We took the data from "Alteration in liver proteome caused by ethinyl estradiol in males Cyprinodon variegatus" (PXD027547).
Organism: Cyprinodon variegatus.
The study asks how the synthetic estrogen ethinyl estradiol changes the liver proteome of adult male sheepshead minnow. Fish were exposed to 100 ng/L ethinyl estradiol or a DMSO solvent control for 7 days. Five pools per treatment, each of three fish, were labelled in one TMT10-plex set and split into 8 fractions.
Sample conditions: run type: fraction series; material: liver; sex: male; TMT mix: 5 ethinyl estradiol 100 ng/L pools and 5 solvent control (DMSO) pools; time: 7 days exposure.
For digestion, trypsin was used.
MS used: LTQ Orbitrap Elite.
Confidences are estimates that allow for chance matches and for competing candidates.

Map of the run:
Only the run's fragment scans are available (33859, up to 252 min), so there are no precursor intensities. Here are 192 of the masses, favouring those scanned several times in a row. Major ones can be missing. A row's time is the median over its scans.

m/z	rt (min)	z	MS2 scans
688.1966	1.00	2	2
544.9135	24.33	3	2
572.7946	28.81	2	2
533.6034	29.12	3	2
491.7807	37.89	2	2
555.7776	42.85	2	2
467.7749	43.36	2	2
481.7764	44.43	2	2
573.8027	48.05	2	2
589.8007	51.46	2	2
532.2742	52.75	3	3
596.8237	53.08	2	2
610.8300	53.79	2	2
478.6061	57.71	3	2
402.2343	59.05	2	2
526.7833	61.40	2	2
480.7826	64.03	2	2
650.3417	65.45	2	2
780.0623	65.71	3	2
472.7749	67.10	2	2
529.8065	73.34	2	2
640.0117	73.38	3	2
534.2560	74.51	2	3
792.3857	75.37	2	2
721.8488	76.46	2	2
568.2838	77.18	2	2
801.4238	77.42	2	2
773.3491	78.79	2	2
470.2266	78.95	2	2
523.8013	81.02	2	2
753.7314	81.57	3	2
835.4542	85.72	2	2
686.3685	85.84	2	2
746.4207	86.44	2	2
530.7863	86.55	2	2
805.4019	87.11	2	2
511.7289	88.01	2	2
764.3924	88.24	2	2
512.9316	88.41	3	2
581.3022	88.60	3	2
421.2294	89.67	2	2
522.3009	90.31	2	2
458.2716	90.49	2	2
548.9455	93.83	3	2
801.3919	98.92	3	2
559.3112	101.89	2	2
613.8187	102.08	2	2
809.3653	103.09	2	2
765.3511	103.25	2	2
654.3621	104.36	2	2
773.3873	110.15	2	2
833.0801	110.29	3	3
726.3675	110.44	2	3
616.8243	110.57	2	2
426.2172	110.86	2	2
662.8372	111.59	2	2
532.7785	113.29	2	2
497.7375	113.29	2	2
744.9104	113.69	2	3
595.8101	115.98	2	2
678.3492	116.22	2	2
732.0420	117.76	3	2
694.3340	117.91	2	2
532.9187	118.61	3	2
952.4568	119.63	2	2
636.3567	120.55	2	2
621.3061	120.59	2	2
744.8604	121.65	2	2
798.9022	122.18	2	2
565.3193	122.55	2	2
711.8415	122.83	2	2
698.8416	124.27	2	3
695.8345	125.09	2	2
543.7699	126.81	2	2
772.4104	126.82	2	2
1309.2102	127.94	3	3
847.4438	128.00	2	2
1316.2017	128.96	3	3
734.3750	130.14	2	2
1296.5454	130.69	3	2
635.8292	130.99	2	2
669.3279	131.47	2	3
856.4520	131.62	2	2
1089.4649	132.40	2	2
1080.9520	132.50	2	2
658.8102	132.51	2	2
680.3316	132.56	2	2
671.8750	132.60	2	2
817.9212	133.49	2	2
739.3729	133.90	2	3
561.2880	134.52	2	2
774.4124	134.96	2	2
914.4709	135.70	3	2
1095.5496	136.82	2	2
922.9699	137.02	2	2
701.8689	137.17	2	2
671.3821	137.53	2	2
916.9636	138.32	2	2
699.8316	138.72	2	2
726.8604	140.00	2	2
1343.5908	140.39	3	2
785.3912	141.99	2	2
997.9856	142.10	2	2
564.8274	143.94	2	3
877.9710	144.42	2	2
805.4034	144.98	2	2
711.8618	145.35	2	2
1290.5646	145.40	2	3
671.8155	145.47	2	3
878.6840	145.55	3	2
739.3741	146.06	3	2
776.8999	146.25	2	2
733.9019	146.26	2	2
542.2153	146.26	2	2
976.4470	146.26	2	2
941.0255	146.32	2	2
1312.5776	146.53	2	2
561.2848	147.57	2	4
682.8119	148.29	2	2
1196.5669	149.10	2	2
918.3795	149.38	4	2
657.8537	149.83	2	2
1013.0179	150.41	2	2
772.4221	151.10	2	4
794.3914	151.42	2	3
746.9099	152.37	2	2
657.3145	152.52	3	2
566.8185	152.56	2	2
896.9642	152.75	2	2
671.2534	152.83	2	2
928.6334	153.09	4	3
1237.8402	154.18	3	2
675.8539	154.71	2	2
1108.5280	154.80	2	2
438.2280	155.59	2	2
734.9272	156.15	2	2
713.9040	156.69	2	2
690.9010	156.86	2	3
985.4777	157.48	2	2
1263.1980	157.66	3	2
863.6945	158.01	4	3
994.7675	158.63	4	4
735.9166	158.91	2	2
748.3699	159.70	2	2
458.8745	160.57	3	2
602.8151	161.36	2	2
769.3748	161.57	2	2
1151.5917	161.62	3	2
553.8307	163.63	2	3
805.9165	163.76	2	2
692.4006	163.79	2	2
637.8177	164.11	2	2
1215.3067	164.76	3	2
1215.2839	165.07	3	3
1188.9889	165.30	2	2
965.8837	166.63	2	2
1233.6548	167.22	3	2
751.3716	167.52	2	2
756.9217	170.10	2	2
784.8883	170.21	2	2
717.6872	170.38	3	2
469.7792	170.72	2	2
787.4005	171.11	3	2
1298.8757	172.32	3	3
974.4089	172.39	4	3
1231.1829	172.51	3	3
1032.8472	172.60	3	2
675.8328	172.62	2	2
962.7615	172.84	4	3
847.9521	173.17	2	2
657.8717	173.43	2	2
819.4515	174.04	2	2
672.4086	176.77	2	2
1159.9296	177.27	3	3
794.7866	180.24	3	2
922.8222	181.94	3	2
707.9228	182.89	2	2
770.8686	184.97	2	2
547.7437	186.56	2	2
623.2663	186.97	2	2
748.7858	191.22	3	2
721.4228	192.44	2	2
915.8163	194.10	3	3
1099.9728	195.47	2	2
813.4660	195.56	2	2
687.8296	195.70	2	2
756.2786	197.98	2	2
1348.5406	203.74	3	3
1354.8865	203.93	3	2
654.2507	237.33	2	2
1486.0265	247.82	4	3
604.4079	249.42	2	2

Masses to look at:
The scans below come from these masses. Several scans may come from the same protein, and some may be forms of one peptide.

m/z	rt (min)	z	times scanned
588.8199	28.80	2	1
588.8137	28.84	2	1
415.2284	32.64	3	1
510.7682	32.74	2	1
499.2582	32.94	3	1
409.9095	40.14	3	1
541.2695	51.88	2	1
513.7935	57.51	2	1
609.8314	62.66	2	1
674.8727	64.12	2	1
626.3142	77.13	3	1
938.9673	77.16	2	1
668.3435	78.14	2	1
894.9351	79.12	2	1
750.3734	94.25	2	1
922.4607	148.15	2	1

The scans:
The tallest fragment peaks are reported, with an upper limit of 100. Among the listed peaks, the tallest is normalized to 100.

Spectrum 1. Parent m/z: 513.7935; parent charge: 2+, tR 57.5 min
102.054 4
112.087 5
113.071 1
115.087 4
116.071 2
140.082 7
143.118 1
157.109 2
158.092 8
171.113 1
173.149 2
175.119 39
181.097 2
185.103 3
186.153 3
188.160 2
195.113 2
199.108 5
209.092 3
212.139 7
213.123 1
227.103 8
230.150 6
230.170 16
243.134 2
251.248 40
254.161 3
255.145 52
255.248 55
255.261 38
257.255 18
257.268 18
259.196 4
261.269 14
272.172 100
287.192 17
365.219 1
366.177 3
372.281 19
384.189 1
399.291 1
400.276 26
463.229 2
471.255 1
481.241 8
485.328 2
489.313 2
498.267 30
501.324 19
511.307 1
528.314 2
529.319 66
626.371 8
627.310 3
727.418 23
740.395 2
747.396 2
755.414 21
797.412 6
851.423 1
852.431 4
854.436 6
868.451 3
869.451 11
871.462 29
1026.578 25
Peptide: [TMT6plex]-GLEPEPR
Posterior probability: 0.99
Protein: Sulfurtransferase (A0A3Q2GHI2)
Interpreted peaks: 102.054: Imm-E, 112.087: Imm-R-NH3, 157.109: y1-H2O, 158.092: y1-NH3, 175.119: y1, 199.108: EP-CO internal, 209.092: EP-H2O internal, 227.103: EP internal, 230.170: whole tag, 243.134: LE internal, 254.161: y2-H2O, 255.145: y2-NH3, 259.196: a1, 272.172: y2, 287.192: b1, 372.281: a2, 384.189: y3-NH3, 400.276: b2, 481.241: y4-NH3, 498.267: y4, 501.324: a3, 511.307: b3-H2O, 529.319: b3, 626.371: b4, 627.310: y5, 727.418: a5, 740.395: y6, 755.414: b5, 1026.578: p

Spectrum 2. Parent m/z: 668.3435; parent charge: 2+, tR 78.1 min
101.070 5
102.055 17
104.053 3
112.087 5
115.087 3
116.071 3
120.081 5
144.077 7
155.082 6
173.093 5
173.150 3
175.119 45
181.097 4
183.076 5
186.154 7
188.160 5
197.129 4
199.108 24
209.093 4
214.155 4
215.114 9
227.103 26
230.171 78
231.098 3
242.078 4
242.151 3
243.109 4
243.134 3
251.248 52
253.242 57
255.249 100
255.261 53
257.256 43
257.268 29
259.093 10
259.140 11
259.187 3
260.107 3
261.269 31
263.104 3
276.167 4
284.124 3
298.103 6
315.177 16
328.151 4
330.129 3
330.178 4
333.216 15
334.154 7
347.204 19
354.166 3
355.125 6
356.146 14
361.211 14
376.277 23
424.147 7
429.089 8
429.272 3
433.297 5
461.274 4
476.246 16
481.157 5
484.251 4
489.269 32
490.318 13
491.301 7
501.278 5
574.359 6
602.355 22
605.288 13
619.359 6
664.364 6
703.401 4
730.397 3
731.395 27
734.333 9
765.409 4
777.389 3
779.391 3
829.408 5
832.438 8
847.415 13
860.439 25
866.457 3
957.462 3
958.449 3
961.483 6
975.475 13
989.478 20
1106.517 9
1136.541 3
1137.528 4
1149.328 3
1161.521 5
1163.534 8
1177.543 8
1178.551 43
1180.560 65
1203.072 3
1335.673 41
Peptide: [TMT6plex]-MQLEEEATR
Posterior probability: 0.99
Protein: Desmoplakin a (A0A3Q2DHX6)
Interpreted peaks: 101.070: Imm-Q, 102.055: Imm-E, 104.053: Imm-M, 112.087: Imm-R-NH3, 175.119: y1, 230.171: whole tag, 259.140: y2-NH3, 276.167: y2, 330.129: EEA internal, 330.178: y3-NH3, 333.216: a1, 347.204: y3, 361.211: b1, 461.274: a2, 476.246: y4, 489.269: b2, 574.359: a3, 602.355: b3, 605.288: y5, 703.401: a4, 731.395: b4, 734.333: y6, 829.408: y7-H2O, 847.415: y7, 860.439: b5, 957.462: y8-H2O, 958.449: y8-NH3, 961.483: a6, 975.475: y8, 989.478: b6, 1335.673: p

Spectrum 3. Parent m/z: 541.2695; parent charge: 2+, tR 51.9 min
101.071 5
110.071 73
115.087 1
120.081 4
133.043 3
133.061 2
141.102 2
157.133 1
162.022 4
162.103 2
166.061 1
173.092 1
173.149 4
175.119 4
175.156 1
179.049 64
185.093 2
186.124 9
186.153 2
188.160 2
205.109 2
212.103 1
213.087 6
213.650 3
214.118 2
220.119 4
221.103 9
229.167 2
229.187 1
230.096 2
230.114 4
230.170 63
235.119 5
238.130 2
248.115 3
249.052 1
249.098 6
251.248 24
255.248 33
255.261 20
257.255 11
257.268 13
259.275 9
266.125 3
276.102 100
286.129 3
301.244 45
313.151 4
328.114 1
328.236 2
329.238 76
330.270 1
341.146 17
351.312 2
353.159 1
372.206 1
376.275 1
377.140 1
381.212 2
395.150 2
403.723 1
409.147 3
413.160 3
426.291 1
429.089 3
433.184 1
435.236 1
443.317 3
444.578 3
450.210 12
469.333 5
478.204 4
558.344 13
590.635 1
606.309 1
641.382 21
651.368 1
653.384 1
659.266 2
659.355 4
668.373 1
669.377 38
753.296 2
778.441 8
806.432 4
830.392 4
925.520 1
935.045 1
Peptide: unidentified

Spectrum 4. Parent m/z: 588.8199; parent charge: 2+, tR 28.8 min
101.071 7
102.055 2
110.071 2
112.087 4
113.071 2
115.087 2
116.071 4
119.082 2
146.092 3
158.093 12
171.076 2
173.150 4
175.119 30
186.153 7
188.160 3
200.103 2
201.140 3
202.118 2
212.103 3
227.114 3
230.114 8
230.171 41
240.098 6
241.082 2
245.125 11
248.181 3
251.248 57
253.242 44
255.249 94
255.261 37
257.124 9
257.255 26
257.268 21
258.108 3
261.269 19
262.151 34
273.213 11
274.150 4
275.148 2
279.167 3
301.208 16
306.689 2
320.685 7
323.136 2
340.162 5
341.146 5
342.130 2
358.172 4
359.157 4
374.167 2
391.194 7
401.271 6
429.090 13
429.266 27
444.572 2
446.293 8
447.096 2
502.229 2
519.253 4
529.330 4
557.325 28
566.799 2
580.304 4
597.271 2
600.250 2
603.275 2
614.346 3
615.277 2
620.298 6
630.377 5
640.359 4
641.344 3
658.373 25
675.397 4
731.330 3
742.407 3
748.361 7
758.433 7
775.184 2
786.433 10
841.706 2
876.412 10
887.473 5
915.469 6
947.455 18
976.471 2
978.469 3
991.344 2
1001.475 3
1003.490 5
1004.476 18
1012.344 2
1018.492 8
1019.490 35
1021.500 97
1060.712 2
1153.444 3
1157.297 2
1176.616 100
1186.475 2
Peptide: [TMT6plex]-AQQTQESR
Posterior probability: 0.90
Protein: Desmoplakin a (A0A3Q2DHX6)
Interpreted peaks: 101.071: Imm-Q, 102.055: Imm-E, 112.087: Imm-R-NH3, 158.093: y1-NH3, 175.119: y1, 230.171: whole tag, 245.125: y2-NH3, 262.151: y2, 273.213: a1, 301.208: b1, 340.162: QQT-H2O internal, 341.146: TQE-H2O internal, 358.172: QQT internal, 359.157: TQE internal, 374.167: y3-NH3, 391.194: y3, 401.271: a2, 429.266: b2, 502.229: y4-NH3, 519.253: y4, 529.330: a3, 557.325: b3, 580.304: p-NH3++, 603.275: y5-NH3, 620.298: y5, 630.377: a4, 640.359: b4-H2O, 641.344: b4-NH3, 658.373: b4, 731.330: y6-NH3, 748.361: y6, 758.433: a5, 786.433: b5, 876.412: y7, 887.473: a6, 915.469: b6, 1176.616: p

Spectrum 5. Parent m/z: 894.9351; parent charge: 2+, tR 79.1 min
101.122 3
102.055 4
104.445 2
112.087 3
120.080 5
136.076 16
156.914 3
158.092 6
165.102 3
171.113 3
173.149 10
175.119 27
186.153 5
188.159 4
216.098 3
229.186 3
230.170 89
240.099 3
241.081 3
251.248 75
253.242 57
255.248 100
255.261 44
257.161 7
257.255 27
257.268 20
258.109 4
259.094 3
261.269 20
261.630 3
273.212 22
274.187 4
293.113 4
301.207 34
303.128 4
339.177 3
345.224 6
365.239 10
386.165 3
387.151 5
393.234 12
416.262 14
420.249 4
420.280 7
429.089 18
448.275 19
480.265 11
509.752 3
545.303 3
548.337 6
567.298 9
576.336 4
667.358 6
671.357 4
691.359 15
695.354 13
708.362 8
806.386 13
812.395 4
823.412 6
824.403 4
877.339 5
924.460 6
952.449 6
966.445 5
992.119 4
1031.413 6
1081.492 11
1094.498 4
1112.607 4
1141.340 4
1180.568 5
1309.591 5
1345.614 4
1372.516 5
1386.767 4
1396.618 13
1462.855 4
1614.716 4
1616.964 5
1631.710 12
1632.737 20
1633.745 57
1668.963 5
Peptide: [TMT6plex]-YSSQQEEYEAAVR
Posterior probability: 0.99
Protein: Desmoplakin a (A0A3Q2DHX6)
Interpreted peaks: 102.055: Imm-E, 112.087: Imm-R-NH3, 136.076: Imm-Y, 158.092: y1-NH3, 175.119: y1, 230.170: whole tag, 257.161: y2-NH3, 274.187: y2, 303.128: SSQ internal, 345.224: y3, 365.239: a1, 386.165: QQE internal, 387.151: QEE internal, 393.234: b1, 416.262: y4, 480.265: b2, 545.303: y5, 567.298: b3, 667.358: a4, 695.354: b4, 708.362: y6, 806.386: b5-NH3, 823.412: b5, 924.460: a6, 952.449: b6, 966.445: y8, 1081.492: b7, 1094.498: y9, 1309.591: y11, 1396.618: y12

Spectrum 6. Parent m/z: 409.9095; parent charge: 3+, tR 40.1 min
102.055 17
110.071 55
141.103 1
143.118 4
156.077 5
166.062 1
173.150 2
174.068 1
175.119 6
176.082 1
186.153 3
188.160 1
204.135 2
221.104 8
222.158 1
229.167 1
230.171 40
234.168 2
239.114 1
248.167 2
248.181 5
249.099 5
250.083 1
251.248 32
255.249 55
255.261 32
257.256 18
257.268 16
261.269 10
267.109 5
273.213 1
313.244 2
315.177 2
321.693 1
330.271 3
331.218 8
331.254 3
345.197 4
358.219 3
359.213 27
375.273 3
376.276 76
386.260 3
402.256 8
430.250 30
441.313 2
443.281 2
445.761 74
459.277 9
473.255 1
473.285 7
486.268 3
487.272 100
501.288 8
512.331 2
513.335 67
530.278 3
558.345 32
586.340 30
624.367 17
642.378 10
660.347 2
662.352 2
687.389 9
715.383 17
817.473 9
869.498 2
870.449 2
Peptide: [TMT6plex]-EAGVEHK[TMT6plex]
Posterior probability: 0.99
Protein: Catechol-O-methyltransferase domain containing 1 (A0A3Q2DIW1)
Interpreted peaks: 102.055: Imm-E, 110.071: Imm-H, 230.171: whole tag, 239.114: EH-CO internal, 249.099: EH-H2O internal, 267.109: EH internal, 321.693: y3++, 331.218: a1, 359.213: b1, 376.276: y1, 402.256: a2, 430.250: b2, 459.277: a3, 487.272: b3, 513.335: y2, 558.345: a4, 586.340: b4, 624.367: y3-H2O, 642.378: y3, 687.389: a5, 715.383: b5, 869.498: y6

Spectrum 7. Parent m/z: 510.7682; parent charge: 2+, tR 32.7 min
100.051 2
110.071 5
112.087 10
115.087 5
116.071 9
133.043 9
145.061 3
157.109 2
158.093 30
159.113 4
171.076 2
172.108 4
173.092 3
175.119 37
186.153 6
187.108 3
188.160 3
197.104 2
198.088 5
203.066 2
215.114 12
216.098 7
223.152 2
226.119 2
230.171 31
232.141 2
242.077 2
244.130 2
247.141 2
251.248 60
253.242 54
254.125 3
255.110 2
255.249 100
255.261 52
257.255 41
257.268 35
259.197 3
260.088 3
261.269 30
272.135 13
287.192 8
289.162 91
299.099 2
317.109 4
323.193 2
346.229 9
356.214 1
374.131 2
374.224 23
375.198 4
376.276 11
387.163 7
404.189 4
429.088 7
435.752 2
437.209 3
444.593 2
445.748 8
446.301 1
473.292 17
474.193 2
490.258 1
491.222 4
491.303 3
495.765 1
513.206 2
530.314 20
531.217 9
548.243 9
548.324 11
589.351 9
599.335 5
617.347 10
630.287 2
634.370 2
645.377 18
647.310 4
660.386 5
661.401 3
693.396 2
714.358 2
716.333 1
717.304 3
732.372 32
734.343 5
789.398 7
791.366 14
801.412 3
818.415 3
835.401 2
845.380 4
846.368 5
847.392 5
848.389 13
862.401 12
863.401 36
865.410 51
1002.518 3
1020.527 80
Peptide: [TMT6plex]-GSVGSDGGR
Posterior probability: 0.99
Protein: Desmoplakin a (A0A3Q2DHX6)
Interpreted peaks: 112.087: Imm-R-NH3, 157.109: y1-H2O, 158.093: y1-NH3, 175.119: y1, 215.114: y2-NH3, 226.119: SVG-H2O internal, 230.171: whole tag, 232.141: y2, 242.077: GSD-H2O internal, 244.130: SVG internal, 259.197: a1, 260.088: GSD internal, 272.135: y3-NH3, 287.192: b1, 289.162: y3, 317.109: GSDG internal, 346.229: a2, 356.214: b2-H2O, 374.224: b2, 387.163: y4-NH3, 404.189: y4, 473.292: b3, 474.193: y5-NH3, 491.222: y5, 530.314: b4, 531.217: y6-NH3, 548.243: y6, 589.351: a5, 599.335: b5-H2O, 617.347: b5, 630.287: y7-NH3, 647.310: y7, 714.358: b6-H2O, 716.333: y8-H2O, 732.372: b6, 734.343: y8, 789.398: b7, 1020.527: p

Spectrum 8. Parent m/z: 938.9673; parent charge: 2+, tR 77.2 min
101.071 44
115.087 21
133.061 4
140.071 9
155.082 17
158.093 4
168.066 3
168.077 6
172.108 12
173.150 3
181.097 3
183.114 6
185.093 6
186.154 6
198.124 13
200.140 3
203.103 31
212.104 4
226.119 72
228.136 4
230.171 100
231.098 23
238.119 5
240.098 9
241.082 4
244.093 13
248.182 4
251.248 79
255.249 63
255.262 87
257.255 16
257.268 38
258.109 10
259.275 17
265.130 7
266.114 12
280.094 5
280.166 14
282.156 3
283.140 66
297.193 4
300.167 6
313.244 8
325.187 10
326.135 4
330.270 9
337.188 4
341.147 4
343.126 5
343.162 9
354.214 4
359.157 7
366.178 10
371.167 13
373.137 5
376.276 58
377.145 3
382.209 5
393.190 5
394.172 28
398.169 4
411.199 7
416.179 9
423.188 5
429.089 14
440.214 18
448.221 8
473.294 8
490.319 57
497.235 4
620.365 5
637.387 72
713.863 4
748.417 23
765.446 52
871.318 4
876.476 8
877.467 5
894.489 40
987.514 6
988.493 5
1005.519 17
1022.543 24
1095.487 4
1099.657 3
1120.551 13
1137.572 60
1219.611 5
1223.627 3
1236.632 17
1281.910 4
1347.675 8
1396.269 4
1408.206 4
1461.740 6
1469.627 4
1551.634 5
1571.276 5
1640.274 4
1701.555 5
Peptide: TEQGPQVDQEQFNK[TMT6plex]
Posterior probability: 0.99
Protein: aldehyde dehydrogenase (NAD(+)) (A0A3Q2D3U8)
Interpreted peaks: 101.071: Imm-Q, 203.103: a2, 230.171: whole tag, 231.098: b2, 283.140: QGP internal, 325.187: PQV internal, 341.147: b3-H2O, 343.162: QVD internal, 359.157: b3, 373.137: DQE internal, 376.276: y1, 382.209: GPQV internal, 398.169: b4-H2O, 411.199: QGPQ internal, 416.179: b4, 440.214: PQVD internal, 473.294: y2-NH3, 490.319: y2, 620.365: y3-NH3, 637.387: y3, 748.417: y4-NH3, 765.446: y4, 876.476: y5-H2O, 877.467: y5-NH3, 894.489: y5, 1005.519: y6-NH3, 1022.543: y6, 1120.551: y7-NH3, 1137.572: y7, 1219.611: y8-NH3, 1236.632: y8, 1347.675: y9-NH3, 1461.740: y10

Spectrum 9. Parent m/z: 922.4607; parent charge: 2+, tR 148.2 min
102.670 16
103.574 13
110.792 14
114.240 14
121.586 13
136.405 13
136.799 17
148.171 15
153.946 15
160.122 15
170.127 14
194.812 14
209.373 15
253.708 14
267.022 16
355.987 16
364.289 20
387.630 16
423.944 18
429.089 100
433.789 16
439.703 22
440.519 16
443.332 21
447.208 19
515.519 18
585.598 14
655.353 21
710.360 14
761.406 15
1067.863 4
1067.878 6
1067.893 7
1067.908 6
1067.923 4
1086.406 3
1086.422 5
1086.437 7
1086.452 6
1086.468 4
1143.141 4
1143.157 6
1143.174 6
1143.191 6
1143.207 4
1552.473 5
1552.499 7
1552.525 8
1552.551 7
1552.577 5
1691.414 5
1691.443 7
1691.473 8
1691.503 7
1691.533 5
Peptide: no reliable match

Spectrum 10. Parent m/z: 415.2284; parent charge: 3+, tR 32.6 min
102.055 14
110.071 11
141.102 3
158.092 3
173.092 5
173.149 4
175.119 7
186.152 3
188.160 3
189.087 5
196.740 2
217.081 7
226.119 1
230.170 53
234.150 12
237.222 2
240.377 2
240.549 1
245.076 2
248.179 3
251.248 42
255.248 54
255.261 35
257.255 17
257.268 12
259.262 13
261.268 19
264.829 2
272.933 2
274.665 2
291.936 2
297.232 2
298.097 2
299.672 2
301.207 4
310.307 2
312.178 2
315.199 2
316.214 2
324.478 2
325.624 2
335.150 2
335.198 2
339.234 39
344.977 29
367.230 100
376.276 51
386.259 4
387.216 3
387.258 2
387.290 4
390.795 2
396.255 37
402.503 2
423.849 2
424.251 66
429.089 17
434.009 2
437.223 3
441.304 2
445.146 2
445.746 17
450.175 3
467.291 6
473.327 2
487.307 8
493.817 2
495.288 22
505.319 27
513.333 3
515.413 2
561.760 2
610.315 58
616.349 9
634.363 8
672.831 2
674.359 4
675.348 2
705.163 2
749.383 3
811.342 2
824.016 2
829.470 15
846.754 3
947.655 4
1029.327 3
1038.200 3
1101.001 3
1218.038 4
Peptide: [TMT6plex]-HGADEEK[TMT6plex]
Posterior probability: 0.90
Protein: T-complex protein 1 subunit beta (A0A3Q2G3T1)
Interpreted peaks: 102.055: Imm-E, 110.071: Imm-H, 217.081: DE-CO internal, 230.170: whole tag, 245.076: DE internal, 339.234: a1, 367.230: b1, 376.276: y1, 396.255: a2, 424.251: b2, 467.291: a3, 487.307: y2-H2O, 495.288: b3, 505.319: y2, 610.315: b4, 616.349: y3-H2O, 634.363: y3, 749.383: y4

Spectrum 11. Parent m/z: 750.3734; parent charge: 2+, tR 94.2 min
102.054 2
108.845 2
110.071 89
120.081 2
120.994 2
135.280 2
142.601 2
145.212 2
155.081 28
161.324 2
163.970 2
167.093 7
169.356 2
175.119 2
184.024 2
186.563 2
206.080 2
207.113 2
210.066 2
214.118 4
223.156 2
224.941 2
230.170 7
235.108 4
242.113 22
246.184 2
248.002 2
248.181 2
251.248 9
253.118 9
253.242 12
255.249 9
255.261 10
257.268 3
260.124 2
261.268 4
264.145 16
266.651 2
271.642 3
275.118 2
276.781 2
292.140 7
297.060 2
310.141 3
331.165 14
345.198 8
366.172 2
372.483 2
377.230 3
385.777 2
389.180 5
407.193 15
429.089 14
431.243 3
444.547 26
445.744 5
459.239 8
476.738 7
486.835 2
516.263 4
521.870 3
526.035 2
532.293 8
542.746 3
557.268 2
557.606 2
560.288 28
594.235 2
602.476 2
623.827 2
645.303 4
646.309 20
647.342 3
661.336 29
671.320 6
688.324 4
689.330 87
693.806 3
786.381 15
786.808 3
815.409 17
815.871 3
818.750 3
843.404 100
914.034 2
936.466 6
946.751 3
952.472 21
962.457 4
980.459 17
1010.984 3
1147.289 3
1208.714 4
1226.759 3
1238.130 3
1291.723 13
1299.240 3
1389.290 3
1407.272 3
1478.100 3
Peptide: [TMT6plex]-DNTEPGHIPGSF
Posterior probability: 0.99
Protein: Sulfurtransferase (A0A3Q2GHI2)
Interpreted peaks: 102.054: Imm-E, 110.071: Imm-H, 120.081: Imm-F, 155.081: PG internal, 230.170: whole tag, 235.108: y2-H2O, 242.113: PGS internal, 253.118: y2, 292.140: PGH internal, 310.141: y3, 345.198: b1, 389.180: y4-H2O, 407.193: y4, 431.243: a2, 459.239: b2, 532.293: a3, 560.288: b3, 661.336: a4, 671.320: b4-H2O, 689.330: b4, 786.381: b5, 815.409: a6, 843.404: b6, 952.472: a7, 962.457: b7-H2O, 980.459: b7

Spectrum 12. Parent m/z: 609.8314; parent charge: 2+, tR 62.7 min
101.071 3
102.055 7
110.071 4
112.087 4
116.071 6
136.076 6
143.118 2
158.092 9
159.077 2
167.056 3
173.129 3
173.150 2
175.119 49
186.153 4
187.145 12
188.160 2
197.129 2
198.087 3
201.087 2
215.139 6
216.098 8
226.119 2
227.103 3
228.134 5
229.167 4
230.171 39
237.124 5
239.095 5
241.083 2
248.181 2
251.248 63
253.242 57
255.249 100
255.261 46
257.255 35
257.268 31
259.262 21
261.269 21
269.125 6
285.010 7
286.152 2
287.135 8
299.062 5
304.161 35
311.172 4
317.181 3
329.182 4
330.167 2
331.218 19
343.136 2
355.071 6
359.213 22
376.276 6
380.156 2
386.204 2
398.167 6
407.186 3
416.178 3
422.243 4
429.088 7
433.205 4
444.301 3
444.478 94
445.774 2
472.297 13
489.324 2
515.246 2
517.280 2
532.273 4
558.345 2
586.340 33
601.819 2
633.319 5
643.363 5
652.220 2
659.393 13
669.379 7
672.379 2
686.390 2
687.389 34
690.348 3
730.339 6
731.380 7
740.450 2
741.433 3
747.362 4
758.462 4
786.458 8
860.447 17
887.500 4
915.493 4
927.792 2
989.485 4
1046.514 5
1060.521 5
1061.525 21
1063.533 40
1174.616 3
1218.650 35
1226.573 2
Peptide: [TMT6plex]-ELNTVEER
Posterior probability: 0.99
Protein: Desmoplakin a (A0A3Q2DHX6)
Interpreted peaks: 102.055: Imm-E, 112.087: Imm-R-NH3, 158.092: y1-NH3, 175.119: y1, 230.171: whole tag, 286.152: y2-H2O, 287.135: y2-NH3, 304.161: y2, 311.172: LNT-H2O internal, 329.182: LNT internal, 330.167: TVE internal, 331.218: a1, 359.213: b1, 416.178: y3-NH3, 433.205: y3, 444.301: a2, 472.297: b2, 515.246: y4-NH3, 532.273: y4, 558.345: a3, 586.340: b3, 633.319: y5, 659.393: a4, 669.379: b4-H2O, 687.389: b4, 730.339: y6-NH3, 747.362: y6, 758.462: a5, 786.458: b5, 860.447: y7, 887.500: a6, 915.493: b6, 1218.650: p

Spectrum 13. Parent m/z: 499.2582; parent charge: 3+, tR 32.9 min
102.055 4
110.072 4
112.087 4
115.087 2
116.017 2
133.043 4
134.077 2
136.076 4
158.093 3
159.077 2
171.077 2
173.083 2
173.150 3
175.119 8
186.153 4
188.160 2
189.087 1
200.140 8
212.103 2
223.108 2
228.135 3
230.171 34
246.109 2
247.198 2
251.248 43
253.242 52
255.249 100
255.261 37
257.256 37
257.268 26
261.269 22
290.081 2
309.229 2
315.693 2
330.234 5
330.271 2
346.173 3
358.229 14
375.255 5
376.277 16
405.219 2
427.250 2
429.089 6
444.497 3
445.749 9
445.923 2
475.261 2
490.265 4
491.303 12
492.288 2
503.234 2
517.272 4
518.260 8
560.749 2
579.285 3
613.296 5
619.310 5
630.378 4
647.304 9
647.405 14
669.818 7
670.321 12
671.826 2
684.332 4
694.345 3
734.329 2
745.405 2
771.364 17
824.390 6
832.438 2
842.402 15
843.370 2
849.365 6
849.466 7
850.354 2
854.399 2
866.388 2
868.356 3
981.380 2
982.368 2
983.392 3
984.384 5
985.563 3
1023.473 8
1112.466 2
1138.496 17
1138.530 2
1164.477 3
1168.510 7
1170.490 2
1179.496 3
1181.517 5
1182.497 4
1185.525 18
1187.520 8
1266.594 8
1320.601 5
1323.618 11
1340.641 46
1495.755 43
Peptide: [TMT6plex]-QC[Carbamidomethyl]ESDRDK[TMT6plex]
Posterior probability: 0.90
Protein: Desmoplakin a (A0A3Q2DHX6)
Interpreted peaks: 102.055: Imm-E, 112.087: Imm-R-NH3, 133.043: Imm-C(cam), 230.171: whole tag, 315.693: y3-NH3++, 330.234: a1, 358.229: b1, 376.277: y1, 490.265: a2, 491.303: y2, 503.234: b6++, 518.260: b2, 560.749: b7++, 619.310: a3, 630.378: y3-NH3, 647.304: b3, 647.405: y3, 734.329: b4, 745.405: y4-NH3, 832.438: y5-NH3, 849.365: b5, 849.466: y5, 1138.530: y7, 1495.755: p

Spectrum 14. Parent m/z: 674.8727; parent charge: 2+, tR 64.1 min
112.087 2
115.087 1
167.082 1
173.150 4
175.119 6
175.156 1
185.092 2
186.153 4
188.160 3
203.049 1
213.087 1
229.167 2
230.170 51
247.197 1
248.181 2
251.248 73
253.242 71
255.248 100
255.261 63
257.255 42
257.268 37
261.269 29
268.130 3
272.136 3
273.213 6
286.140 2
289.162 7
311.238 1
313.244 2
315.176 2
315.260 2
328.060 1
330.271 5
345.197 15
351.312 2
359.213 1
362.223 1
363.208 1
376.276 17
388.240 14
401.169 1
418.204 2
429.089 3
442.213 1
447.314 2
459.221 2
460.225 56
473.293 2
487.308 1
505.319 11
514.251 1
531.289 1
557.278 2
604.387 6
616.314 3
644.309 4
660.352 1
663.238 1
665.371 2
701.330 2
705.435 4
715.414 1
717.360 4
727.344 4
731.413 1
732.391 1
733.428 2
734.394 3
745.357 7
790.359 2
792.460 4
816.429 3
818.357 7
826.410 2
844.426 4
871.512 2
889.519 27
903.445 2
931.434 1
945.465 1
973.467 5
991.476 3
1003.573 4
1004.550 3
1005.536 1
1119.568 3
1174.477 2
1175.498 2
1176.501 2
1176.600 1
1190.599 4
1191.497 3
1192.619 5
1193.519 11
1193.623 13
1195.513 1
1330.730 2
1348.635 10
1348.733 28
Peptide: [TMT6plex]-DDPSTVEK[TMT6plex]
Posterior probability: 0.99
Protein: Cell division control protein 42 homolog (CDC42, A0A3Q2DQF1)
Interpreted peaks: 230.170: whole tag, 268.130: PST-H2O internal, 286.140: PST internal, 345.197: b1, 376.276: y1, 401.169: DPST internal, 442.213: b2-H2O, 460.225: b2, 487.308: y2-H2O, 505.319: y2, 514.251: PSTVE internal, 557.278: b3, 604.387: y3, 616.314: a4, 644.309: b4, 705.435: y4, 717.360: a5, 727.344: b5-H2O, 745.357: b5, 792.460: y5, 816.429: a6, 826.410: b6-H2O, 844.426: b6, 871.512: y6-H2O, 889.519: y6, 973.467: b7, 1004.550: y7, 1348.733: p

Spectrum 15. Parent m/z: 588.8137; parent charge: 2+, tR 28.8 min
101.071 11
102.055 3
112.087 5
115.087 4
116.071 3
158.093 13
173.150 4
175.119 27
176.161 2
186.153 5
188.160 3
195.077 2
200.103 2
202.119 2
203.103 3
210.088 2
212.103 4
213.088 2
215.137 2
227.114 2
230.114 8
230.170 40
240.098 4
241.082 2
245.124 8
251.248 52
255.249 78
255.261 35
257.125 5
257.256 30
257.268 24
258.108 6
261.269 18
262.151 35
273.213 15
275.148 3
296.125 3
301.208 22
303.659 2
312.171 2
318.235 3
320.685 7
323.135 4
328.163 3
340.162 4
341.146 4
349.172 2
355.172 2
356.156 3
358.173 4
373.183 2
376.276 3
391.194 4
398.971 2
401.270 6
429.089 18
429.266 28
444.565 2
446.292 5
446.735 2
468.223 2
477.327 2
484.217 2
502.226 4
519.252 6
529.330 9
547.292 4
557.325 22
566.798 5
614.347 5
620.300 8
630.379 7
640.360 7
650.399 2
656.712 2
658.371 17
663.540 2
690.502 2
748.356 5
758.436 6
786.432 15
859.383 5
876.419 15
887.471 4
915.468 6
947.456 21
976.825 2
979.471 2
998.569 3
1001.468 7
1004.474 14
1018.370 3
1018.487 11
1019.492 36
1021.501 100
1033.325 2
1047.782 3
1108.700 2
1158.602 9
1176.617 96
Same precursor as scan 4 and at about the same time. Shared peaks include that scan's b6, y1, y2, y3, y4, y5, y6 and y7.
Peptide: [TMT6plex]-AQQTQESR
Posterior probability: 0.99
Protein: Desmoplakin a (A0A3Q2DHX6)
Interpreted peaks: 101.071: Imm-Q, 102.055: Imm-E, 112.087: Imm-R-NH3, 158.093: y1-NH3, 175.119: y1, 230.170: whole tag, 245.124: y2-NH3, 262.151: y2, 273.213: a1, 301.208: b1, 340.162: QQT-H2O internal, 358.173: QQT internal, 373.183: y3-H2O, 391.194: y3, 401.270: a2, 429.266: b2, 502.226: y4-NH3, 519.252: y4, 529.330: a3, 557.325: b3, 620.300: y5, 630.379: a4, 640.360: b4-H2O, 658.371: b4, 748.356: y6, 758.436: a5, 786.432: b5, 859.383: y7-NH3, 876.419: y7, 915.468: b6, 1176.617: p

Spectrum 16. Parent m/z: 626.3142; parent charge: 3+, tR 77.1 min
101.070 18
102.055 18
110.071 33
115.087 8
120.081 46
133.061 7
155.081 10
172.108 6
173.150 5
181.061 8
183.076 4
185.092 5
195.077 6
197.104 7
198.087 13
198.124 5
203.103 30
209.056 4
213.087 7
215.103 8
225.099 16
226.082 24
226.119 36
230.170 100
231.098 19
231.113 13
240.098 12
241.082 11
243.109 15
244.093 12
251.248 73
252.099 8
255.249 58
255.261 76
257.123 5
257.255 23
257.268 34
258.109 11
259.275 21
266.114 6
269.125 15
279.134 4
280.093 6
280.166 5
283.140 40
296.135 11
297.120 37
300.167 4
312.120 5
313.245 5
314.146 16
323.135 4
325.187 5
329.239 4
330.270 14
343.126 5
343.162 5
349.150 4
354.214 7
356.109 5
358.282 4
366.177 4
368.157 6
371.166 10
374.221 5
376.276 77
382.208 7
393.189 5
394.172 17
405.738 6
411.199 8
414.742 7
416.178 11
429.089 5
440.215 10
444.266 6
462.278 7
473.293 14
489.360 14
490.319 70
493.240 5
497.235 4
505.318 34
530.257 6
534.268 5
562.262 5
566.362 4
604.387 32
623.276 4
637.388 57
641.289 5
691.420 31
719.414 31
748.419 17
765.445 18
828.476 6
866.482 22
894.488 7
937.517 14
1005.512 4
Same neutral mass as scan 8, in a different charge state and at about the same time. Shared peaks include that scan's b2, b4, y1, y2, y3, y4 and y5.
Peptide: TEQGPQVDQEQFNK[TMT6plex]
Posterior probability: 0.99
Protein: aldehyde dehydrogenase (NAD(+)) (A0A3Q2D3U8)
Interpreted peaks: 101.070: Imm-Q, 102.055: Imm-E, 120.081: Imm-F, 203.103: a2, 213.087: b2-H2O, 230.170: whole tag, 231.098: b2, 283.140: QGP internal, 325.187: PQV internal, 343.162: QVD internal, 376.276: y1, 382.208: GPQV internal, 411.199: QGPQ internal, 416.178: b4, 440.215: PQVD internal, 473.293: y2-NH3, 490.319: y2, 623.276: b6-H2O, 637.388: y3, 641.289: b6, 748.419: y4-NH3, 765.445: y4, 894.488: y5, 1005.512: y6-NH3

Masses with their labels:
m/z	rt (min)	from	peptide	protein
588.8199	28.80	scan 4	[TMT6plex]-AQQTQESR	Desmoplakin a (A0A3Q2DHX6)
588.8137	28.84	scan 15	[TMT6plex]-AQQTQESR	Desmoplakin a (A0A3Q2DHX6)
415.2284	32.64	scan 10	[TMT6plex]-HGADEEK[TMT6plex]	T-complex protein 1 subunit beta (A0A3Q2G3T1)
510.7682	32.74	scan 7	[TMT6plex]-GSVGSDGGR	Desmoplakin a (A0A3Q2DHX6)
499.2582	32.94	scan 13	[TMT6plex]-QC[Carbamidomethyl]ESDRDK[TMT6plex]	Desmoplakin a (A0A3Q2DHX6)
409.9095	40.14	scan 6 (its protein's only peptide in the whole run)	[TMT6plex]-EAGVEHK[TMT6plex]	Catechol-O-methyltransferase domain containing 1 (A0A3Q2DIW1) (rests on one peptide)
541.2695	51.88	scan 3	unknown	-
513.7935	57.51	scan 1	[TMT6plex]-GLEPEPR	Sulfurtransferase (A0A3Q2GHI2)
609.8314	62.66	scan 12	[TMT6plex]-ELNTVEER	Desmoplakin a (A0A3Q2DHX6)
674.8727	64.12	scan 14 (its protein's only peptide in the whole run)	[TMT6plex]-DDPSTVEK[TMT6plex]	CDC42 (rests on one peptide)
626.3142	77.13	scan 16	TEQGPQVDQEQFNK[TMT6plex]	aldehyde dehydrogenase (NAD(+)) (A0A3Q2D3U8)
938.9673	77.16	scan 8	TEQGPQVDQEQFNK[TMT6plex]	aldehyde dehydrogenase (NAD(+)) (A0A3Q2D3U8)
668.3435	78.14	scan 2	[TMT6plex]-MQLEEEATR	Desmoplakin a (A0A3Q2DHX6)
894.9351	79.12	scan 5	[TMT6plex]-YSSQQEEYEAAVR	Desmoplakin a (A0A3Q2DHX6)
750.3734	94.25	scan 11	[TMT6plex]-DNTEPGHIPGSF	Sulfurtransferase (A0A3Q2GHI2)
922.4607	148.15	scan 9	unknown	-

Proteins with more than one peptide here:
- Scans 1 and 11: 2 peptides of Sulfurtransferase (A0A3Q2GHI2). These scans cover residues 192-210 of its 298 residues.
- Scans 2, 4, 5, 7, 12, 13 and 15: 6 peptides of Desmoplakin a (A0A3Q2DHX6). These scans cover residues 173-181, 1129-1141, 1173-1181, 1278-1285, 1303-1310 and 1847-1854 of its 2255 residues.